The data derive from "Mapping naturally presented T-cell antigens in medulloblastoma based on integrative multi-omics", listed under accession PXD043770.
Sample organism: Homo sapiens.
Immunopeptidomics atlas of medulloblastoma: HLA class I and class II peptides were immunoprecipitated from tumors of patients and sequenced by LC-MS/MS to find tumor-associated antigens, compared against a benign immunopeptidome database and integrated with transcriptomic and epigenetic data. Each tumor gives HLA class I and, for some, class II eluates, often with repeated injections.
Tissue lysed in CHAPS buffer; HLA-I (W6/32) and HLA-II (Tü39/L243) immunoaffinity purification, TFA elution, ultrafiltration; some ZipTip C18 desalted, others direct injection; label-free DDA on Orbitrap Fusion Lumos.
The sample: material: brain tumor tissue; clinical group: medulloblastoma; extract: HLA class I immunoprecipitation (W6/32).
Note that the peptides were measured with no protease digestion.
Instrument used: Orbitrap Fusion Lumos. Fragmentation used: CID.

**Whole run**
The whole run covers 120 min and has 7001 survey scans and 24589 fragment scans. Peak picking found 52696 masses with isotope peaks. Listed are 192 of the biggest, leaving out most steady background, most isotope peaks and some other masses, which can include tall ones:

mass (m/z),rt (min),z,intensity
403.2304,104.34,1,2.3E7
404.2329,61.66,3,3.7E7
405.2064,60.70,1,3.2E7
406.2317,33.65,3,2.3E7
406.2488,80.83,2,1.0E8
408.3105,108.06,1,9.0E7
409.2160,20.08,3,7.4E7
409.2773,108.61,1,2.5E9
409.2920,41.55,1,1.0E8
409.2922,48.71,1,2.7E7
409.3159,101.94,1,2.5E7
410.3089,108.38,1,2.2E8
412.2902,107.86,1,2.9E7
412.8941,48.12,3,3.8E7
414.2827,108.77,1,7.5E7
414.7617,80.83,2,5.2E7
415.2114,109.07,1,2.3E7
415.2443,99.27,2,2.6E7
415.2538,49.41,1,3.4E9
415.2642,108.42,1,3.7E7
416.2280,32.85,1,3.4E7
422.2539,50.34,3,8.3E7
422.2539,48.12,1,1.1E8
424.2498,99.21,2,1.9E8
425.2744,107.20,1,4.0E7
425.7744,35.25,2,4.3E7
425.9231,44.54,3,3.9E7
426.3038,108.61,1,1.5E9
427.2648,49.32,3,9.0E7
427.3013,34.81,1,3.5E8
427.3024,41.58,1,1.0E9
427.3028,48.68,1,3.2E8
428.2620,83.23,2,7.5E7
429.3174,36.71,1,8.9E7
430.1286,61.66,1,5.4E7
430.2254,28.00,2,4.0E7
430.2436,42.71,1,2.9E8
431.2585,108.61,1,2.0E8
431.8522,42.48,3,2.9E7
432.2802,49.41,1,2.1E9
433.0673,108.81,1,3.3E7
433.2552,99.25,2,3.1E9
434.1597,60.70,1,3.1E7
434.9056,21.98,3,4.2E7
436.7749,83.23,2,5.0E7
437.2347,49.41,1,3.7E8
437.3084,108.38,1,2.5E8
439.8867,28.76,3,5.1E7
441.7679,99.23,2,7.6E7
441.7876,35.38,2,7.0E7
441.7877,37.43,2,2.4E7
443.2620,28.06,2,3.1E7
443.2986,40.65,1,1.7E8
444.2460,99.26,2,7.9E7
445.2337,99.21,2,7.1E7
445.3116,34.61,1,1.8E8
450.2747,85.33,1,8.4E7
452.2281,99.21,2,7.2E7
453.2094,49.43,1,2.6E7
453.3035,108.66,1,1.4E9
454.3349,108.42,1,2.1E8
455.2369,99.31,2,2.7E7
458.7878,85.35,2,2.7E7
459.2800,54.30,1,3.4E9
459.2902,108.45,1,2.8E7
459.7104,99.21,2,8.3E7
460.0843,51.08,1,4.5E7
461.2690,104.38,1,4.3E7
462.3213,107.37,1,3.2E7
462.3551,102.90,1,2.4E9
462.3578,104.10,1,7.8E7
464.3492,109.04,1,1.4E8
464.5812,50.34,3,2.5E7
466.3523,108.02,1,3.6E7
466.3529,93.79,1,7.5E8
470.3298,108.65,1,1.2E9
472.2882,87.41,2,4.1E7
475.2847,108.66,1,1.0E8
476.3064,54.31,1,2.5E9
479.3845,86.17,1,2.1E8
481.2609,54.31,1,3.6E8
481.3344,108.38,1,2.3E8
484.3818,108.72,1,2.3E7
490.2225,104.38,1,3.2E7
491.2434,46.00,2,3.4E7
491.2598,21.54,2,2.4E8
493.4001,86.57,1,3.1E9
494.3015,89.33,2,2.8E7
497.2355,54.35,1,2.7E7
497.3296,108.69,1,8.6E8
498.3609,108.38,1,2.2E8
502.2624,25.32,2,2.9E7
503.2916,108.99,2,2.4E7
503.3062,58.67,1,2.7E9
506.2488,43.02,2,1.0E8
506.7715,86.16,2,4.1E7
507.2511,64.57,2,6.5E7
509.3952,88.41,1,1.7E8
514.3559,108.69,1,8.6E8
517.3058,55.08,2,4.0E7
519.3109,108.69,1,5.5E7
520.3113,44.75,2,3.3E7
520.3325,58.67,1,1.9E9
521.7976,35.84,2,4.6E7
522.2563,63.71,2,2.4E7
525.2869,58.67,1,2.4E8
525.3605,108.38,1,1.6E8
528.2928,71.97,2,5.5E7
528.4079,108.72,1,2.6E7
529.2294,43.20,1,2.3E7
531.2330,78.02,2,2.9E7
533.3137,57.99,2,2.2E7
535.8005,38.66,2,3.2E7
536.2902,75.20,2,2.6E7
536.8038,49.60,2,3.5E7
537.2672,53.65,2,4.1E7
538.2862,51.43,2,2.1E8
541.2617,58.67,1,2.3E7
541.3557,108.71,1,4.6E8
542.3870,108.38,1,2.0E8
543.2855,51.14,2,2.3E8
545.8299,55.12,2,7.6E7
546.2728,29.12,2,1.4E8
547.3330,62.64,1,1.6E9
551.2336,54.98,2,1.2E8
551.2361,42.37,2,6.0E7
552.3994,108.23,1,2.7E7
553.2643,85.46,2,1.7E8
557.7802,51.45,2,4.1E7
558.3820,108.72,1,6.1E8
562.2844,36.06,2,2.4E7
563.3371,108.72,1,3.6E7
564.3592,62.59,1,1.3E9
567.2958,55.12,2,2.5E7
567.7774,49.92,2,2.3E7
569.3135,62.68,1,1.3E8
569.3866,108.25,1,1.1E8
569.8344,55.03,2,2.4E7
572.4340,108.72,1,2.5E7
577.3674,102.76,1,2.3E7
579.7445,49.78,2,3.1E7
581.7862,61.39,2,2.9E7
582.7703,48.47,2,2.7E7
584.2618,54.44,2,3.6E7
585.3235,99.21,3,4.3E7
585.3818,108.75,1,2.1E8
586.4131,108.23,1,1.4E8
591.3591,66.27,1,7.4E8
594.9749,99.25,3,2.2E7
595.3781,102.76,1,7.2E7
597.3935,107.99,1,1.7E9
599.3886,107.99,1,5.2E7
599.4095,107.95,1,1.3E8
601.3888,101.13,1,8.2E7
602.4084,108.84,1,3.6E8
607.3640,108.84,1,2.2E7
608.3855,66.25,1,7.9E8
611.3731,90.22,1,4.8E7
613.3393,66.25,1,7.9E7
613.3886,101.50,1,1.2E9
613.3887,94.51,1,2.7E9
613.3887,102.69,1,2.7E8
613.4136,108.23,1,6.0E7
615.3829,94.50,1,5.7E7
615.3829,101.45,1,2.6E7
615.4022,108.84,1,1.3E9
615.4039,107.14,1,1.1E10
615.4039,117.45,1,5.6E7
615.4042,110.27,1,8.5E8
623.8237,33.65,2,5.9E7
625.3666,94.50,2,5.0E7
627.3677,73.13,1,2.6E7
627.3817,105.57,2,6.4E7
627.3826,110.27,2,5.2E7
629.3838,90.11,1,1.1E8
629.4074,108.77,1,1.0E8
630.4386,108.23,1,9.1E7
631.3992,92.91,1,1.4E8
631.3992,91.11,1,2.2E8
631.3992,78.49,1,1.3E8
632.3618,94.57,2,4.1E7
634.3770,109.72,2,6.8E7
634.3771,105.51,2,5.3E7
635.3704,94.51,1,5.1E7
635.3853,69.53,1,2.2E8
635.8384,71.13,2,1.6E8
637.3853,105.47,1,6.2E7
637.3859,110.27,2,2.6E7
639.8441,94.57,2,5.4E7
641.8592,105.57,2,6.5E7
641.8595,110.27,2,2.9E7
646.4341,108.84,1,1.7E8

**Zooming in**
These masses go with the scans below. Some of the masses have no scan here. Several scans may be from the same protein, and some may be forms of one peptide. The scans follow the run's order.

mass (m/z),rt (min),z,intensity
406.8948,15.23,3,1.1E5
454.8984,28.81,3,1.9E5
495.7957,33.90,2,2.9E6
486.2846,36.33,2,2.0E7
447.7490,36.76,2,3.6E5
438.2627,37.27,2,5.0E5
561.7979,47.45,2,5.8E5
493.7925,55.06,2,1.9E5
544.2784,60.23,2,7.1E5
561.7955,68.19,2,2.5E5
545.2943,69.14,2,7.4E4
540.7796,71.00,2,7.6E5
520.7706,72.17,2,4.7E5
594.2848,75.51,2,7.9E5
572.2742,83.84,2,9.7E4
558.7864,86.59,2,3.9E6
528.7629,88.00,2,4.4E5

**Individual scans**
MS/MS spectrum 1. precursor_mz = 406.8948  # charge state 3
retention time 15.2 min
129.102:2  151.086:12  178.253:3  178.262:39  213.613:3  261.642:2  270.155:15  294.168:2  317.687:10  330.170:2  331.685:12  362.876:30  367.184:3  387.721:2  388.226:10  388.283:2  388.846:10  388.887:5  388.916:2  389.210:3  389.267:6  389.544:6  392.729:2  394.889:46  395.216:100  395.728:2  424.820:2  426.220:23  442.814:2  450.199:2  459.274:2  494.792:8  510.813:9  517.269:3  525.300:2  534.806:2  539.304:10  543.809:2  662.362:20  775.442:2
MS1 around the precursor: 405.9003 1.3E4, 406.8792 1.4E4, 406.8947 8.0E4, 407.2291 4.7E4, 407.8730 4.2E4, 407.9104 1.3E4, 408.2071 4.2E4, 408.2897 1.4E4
Top hit: ETAKIHIHRN
Certainty: almost certain, 99%
Fragment matches:
426.220 → y3
213.613 → y3^2
539.304 → y4
270.155 → y4^2
459.274 → y7^2
494.792 → y8^2
543.809 → b9^2
261.642 → y4-NH3^2
330.170 → y5-NH3^2
525.300 → b5-H2O
662.362 → b6-H2O
331.685 → b6-H2O^2
775.442 → b7-H2O
388.226 → b7-H2O^2
534.806 → b9-H2O^2

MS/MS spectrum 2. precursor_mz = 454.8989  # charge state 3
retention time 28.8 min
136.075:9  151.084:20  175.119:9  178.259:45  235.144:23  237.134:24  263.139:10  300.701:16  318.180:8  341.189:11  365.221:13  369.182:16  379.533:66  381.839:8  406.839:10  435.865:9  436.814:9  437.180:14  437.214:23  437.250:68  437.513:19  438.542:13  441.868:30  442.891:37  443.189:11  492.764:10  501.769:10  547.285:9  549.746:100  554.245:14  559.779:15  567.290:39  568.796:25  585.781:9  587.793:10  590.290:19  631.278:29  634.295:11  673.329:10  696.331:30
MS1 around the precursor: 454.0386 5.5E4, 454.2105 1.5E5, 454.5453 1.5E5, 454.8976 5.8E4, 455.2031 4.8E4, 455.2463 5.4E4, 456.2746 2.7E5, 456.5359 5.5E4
Top hit: QTMERIGSGVER
Certainty: highly likely, 90%
Fragment matches:
175.119 → y1
547.285 → y5
437.250 → y8^2
501.769 → y9^2
567.290 → y10^2
492.764 → y9-H2O^2
585.781 → b11-H2O^2

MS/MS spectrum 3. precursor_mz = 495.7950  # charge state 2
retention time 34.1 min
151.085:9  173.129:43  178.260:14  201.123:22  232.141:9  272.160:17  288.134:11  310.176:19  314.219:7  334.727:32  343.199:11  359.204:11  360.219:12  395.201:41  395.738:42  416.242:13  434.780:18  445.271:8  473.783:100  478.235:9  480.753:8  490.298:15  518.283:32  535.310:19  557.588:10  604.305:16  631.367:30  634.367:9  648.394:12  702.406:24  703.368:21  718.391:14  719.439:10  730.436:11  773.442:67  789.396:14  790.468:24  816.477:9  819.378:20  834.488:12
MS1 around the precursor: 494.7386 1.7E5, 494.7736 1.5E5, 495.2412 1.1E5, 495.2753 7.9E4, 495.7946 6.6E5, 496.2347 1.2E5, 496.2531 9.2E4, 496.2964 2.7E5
Top hit: TVAAIFRGR
Certainty: almost certain, 99%
Fragment matches:
232.141 → y2
535.310 → y4
648.394 → y5
360.219 → y6^2
790.468 → y7
395.738 → y7^2
445.271 → y8^2
201.123 → b2
272.160 → b3
343.199 → b4
816.477 → b8
518.283 → y4-NH3
631.367 → y5-NH3
702.406 → y6-NH3
773.442 → y7-NH3
173.129 → a2

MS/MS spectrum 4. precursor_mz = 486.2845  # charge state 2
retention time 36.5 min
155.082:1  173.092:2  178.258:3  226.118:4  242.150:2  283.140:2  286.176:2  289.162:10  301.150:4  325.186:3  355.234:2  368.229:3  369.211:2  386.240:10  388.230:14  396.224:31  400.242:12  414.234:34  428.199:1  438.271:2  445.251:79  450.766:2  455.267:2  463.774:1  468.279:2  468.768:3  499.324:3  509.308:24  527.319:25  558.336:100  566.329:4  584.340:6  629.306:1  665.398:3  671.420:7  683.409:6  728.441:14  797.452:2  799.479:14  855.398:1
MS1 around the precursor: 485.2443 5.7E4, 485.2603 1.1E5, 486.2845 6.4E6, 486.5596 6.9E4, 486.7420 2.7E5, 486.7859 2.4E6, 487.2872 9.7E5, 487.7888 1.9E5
Top hit: ATAGIIGVNR
Certainty: almost certain, 99%
Fragment matches:
289.162 → y2
388.230 → y3
445.251 → y4
558.336 → y5
671.420 → y6
728.441 → y7
799.479 → y8
400.242 → y8^2
450.766 → y9^2
173.092 → b2
301.150 → b4
414.234 → b5
527.319 → b6
584.340 → b7
683.409 → b8
797.452 → b9
155.082 → b2-H2O
226.118 → b3-H2O
283.140 → b4-H2O
396.224 → b5-H2O
509.308 → b6-H2O
566.329 → b7-H2O
665.398 → b8-H2O
386.240 → a5
499.324 → a6
242.150 → int. AGI
355.234 → int. AGII

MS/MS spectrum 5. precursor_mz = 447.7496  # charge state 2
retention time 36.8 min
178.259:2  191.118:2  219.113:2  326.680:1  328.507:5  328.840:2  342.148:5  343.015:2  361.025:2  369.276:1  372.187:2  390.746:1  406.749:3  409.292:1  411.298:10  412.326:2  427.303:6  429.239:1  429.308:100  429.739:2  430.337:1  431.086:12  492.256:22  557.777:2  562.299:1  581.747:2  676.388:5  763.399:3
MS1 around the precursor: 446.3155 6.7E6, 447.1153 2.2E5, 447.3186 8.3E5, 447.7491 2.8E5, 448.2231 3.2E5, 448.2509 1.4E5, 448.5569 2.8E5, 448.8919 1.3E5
Top hit: FASTKEVL
Certainty: more likely than not, 65%
Fragment matches:
676.388 → y6
219.113 → b2
763.399 → b7
191.118 → a2

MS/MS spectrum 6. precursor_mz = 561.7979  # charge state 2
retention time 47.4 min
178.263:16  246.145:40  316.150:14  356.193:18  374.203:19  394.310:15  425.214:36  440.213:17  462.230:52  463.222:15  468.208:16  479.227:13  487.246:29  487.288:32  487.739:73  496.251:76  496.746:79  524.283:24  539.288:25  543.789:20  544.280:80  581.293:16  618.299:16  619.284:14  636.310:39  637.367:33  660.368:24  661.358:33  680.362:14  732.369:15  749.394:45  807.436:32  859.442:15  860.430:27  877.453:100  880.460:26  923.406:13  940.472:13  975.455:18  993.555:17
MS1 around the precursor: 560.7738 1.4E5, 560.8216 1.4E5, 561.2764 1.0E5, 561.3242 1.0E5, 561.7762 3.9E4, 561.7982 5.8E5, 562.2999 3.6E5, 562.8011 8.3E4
Top hit: QEHLQLQNL
Certainty: almost certain, 99%
Fragment matches:
246.145 → y2
374.203 → y3
487.288 → y4
636.310 → b5
749.394 → b6
877.453 → b7
496.251 → b8^2
356.193 → y3-H2O
618.299 → b5-H2O
619.284 → b5-NH3
732.369 → b6-NH3
859.442 → b7-H2O
860.430 → b7-NH3
487.246 → b8-H2O^2
487.739 → b8-NH3^2

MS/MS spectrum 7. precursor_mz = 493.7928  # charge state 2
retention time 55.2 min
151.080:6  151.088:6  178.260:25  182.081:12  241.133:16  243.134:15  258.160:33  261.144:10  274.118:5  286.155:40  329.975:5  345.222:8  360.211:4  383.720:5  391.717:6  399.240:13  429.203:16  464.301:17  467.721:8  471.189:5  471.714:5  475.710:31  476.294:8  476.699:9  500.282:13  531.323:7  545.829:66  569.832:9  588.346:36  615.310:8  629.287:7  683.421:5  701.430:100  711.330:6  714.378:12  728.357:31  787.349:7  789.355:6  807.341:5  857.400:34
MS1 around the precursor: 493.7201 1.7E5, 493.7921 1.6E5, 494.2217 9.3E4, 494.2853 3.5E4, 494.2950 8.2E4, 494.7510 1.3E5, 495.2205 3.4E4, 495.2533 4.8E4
Top hit: WVIGSVVAR
Certainty: almost certain, 99%
Fragment matches:
345.222 → y3
531.323 → y5
588.346 → y6
701.430 → y7
286.155 → b2
399.240 → b3
683.421 → y7-H2O
258.160 → a2

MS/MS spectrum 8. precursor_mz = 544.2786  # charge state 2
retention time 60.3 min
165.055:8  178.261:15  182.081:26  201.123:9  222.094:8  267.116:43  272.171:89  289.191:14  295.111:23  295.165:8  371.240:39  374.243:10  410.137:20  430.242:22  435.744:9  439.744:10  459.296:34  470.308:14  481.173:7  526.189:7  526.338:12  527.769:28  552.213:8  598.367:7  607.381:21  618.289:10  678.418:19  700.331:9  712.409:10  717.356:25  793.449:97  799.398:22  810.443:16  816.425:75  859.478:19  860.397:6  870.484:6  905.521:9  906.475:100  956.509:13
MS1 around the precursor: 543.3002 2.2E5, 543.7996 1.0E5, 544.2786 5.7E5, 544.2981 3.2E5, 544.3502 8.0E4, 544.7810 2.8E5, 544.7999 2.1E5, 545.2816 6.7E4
Top hit: MYDAAKLLY
Certainty: almost certain, 99%
Fragment matches:
182.081 → y1
295.165 → y2
607.381 → y5
678.418 → y6
793.449 → y7
956.509 → y8
295.111 → b2
410.137 → b3
481.173 → b4
552.213 → b5
906.475 → b8
267.116 → a2

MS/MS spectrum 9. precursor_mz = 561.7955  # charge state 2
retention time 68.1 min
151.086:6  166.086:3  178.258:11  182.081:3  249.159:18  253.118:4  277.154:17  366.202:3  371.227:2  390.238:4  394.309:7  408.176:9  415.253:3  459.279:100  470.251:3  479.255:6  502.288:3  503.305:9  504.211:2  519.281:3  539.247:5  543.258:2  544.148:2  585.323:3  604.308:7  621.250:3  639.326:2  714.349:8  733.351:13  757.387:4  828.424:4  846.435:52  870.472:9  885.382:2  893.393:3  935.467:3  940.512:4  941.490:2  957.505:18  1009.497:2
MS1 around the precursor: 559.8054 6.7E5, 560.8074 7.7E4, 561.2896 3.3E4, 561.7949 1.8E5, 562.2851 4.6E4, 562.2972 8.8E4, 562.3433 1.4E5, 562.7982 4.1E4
Top hit: LYLETHLSF
Certainty: almost certain, 99%
Fragment matches:
166.086 → y1
253.118 → y2
366.202 → y3
604.308 → y5
733.351 → y6
846.435 → y7
1009.497 → y8
277.154 → b2
390.238 → b3
519.281 → b4
757.387 → b6
870.472 → b7
957.505 → b8
479.255 → b8^2
828.424 → y7-H2O
470.251 → b8-H2O^2
249.159 → a2

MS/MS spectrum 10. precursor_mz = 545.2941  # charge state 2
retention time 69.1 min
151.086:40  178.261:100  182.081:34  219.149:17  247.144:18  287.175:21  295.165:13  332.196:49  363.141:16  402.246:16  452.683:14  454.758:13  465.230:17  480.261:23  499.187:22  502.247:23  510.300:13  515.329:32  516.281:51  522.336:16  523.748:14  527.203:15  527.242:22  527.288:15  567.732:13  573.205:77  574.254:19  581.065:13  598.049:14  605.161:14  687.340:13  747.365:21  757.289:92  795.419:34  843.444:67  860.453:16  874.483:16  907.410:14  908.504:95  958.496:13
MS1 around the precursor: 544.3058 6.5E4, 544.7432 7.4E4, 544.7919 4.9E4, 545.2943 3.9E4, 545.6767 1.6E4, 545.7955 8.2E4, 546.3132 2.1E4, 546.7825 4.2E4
Top hit: FVAKFMALY
Certainty: highly likely, 90%
Fragment matches:
182.081 → y1
295.165 → y2
843.444 → y7
247.144 → b2
795.419 → b7
908.504 → b8
454.758 → b8^2
219.149 → a2

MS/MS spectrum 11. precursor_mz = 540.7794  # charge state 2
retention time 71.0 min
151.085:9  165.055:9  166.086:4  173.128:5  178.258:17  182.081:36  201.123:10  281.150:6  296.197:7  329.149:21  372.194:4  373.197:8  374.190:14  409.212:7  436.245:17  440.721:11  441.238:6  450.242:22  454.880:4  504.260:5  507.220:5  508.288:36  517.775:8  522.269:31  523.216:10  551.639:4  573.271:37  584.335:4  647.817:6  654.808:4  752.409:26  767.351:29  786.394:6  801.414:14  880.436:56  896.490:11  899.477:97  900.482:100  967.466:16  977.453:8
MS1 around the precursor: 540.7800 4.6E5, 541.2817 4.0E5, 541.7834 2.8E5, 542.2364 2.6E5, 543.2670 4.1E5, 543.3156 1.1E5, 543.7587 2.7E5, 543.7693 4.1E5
Top hit: LSLGHPFFY
Certainty: almost certain, 99%
Fragment matches:
182.081 → y1
329.149 → y2
573.271 → y4
767.351 → y6
880.436 → y7
440.721 → y7^2
967.466 → y8
201.123 → b2
508.288 → b5
752.409 → b7
899.477 → b8
450.242 → b8^2
296.197 → b3-H2O
441.238 → b8-H2O^2
173.128 → a2
900.482 → b8 iso1

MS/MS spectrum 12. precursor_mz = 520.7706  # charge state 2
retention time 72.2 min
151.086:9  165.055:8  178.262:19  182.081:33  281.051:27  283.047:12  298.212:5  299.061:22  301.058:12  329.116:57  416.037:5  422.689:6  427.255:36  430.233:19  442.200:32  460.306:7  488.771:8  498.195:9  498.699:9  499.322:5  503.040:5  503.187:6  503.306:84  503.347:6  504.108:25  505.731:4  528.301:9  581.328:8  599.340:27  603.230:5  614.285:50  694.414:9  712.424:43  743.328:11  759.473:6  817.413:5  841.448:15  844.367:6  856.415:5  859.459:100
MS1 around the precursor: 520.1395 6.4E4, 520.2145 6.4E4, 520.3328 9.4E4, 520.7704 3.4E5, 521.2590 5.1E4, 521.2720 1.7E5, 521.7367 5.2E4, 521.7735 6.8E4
Top hit: LALETALM(ox)Y
Certainty: almost certain, 99%
Fragment matches:
182.081 → y1
329.116 → y2
442.200 → y3
614.285 → y5
743.328 → y6
856.415 → y7
298.212 → b3
427.255 → b4
528.301 → b5
599.340 → b6
712.424 → b7
859.459 → b8
581.328 → b6-H2O
694.414 → b7-H2O
841.448 → b8-H2O
488.771 → precursor-CH4SO^2

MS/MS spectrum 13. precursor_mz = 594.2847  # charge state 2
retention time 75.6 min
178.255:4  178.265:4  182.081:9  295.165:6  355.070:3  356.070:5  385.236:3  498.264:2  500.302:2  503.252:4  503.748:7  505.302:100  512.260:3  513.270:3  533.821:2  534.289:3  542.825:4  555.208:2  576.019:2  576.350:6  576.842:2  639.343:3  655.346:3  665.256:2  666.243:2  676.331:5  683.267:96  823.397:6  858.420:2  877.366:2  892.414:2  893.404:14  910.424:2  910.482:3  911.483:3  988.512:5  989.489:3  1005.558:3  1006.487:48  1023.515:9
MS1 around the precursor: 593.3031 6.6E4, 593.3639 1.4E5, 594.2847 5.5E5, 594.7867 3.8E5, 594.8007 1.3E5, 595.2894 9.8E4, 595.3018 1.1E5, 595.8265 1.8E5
Top hit: YFEDQPLLY
Certainty: highly likely, 95%
Fragment matches:
182.081 → y1
295.165 → y2
505.302 → y4
555.208 → b4
683.267 → b5
893.404 → b7
1006.487 → b8
665.256 → b5-H2O
666.243 → b5-NH3
Probably co-isolated: AEFKEAFSLF, charge 2, m/z 594.80; its peaks: y4 513.270, b6 676.331, b7 823.397, b8 910.424, y8 988.512, b9 1023.515

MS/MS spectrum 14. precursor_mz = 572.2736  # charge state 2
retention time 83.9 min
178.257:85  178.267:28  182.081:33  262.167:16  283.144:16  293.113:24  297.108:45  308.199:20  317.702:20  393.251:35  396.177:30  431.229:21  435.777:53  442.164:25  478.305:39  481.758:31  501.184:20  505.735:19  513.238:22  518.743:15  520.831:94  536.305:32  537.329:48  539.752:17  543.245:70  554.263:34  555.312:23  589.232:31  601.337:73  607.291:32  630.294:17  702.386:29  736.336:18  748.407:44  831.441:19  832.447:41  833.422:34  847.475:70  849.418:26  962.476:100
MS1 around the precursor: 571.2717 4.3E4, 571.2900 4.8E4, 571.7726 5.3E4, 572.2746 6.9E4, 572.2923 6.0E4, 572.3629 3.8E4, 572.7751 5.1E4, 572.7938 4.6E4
Top hit: QIVDVFMEY
Certainty: almost certain, 98%
Fragment matches:
182.081 → y1
442.164 → y3
589.232 → y4
555.312 → b5
702.386 → b6
833.422 → b7
293.113 → y2-H2O
Probably co-isolated: VM(ox)LQIFVDY, charge 2, m/z 572.29; its peaks: y2 297.108, y3 396.177, y4 543.245, b5 601.337, b6 748.407, b7 847.475

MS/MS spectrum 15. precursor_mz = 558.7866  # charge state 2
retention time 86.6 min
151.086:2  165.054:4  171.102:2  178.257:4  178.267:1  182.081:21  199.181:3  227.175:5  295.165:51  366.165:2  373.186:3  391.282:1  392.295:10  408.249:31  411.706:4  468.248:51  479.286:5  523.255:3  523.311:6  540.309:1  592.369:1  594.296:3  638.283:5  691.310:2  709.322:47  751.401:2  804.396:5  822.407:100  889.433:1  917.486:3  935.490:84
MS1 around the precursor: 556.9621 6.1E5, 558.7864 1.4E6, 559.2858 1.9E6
Top hit: M(ox)FTELAILY
Certainty: almost certain, 99%
Fragment matches:
182.081 → y1
295.165 → y2
408.249 → y3
479.286 → y4
592.369 → y5
638.283 → b5
709.322 → b6
822.407 → b7
935.490 → b8
691.310 → b6-H2O
804.396 → b7-H2O
917.486 → b8-H2O
199.181 → int. IL-CO
227.175 → int. IL

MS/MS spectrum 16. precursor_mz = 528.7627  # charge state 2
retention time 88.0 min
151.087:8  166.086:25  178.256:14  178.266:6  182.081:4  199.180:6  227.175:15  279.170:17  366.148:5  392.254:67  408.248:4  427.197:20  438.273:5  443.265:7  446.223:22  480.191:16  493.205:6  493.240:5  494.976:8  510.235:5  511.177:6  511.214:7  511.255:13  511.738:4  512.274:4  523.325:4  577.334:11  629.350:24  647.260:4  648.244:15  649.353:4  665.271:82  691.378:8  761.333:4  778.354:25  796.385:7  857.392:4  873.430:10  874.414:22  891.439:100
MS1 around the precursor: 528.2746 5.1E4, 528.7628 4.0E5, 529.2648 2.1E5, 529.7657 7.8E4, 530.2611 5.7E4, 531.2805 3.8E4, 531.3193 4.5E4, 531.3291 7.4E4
Top hit: SMFNGQLLF
Certainty: almost certain, 99%
Fragment matches:
166.086 → y1
279.170 → y2
392.254 → y3
577.334 → y5
691.378 → y6
366.148 → b3
480.191 → b4
665.271 → b6
778.354 → b7
891.439 → b8
647.260 → b6-H2O
648.244 → b6-NH3
761.333 → b7-NH3
873.430 → b8-H2O
874.414 → b8-NH3
199.180 → int. LL-CO
227.175 → int. LL

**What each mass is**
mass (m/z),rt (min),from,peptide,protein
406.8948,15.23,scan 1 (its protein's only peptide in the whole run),ETAKIHIHRN,ITGB8 (rests on one peptide)
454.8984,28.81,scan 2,QTMERIGSGVER,HNRNPM
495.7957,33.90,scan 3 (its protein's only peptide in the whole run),TVAAIFRGR,TUBB2A (or a close relative) (rests on one peptide)
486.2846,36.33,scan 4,ATAGIIGVNR,CLTC
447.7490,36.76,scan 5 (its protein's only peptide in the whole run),FASTKEVL (uncertain),"RGL1, if the peptide is right (rests on one peptide)"
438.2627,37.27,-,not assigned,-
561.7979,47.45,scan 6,QEHLQLQNL,CLTC
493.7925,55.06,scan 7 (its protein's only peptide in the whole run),WVIGSVVAR,GART (rests on one peptide)
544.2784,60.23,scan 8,MYDAAKLLY,CLTC
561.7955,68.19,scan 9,LYLETHLSF,AKAP6
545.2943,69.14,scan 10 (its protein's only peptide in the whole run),FVAKFMALY,RFC3 (rests on one peptide)
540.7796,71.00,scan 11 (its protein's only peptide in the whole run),LSLGHPFFY,PTGDR (rests on one peptide)
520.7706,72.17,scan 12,LALETALM(ox)Y,F13A1
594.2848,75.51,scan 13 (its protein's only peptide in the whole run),YFEDQPLLY,THG1L (rests on one peptide)
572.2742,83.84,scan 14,QIVDVFMEY,CLTC
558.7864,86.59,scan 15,M(ox)FTELAILY,CLTC (or a close relative)
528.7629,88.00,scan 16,SMFNGQLLF,HNRNPM

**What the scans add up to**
- Scans 2 and 16: 2 peptides of Heterogeneous nuclear ribonucleoprotein M (HNRNPM, P52272). These scans cover residues 262-270 and 474-485 of its 730 residues.
- Scans 4, 6, 8, 14 and 15: 5 peptides of Clathrin heavy chain 1 (CLTC, Q00610). These scans cover residues 10-18, 311-320, 548-556, 1210-1218 and 1316-1324 of its 1675 residues. 1 of the peptides could also come from a close relative.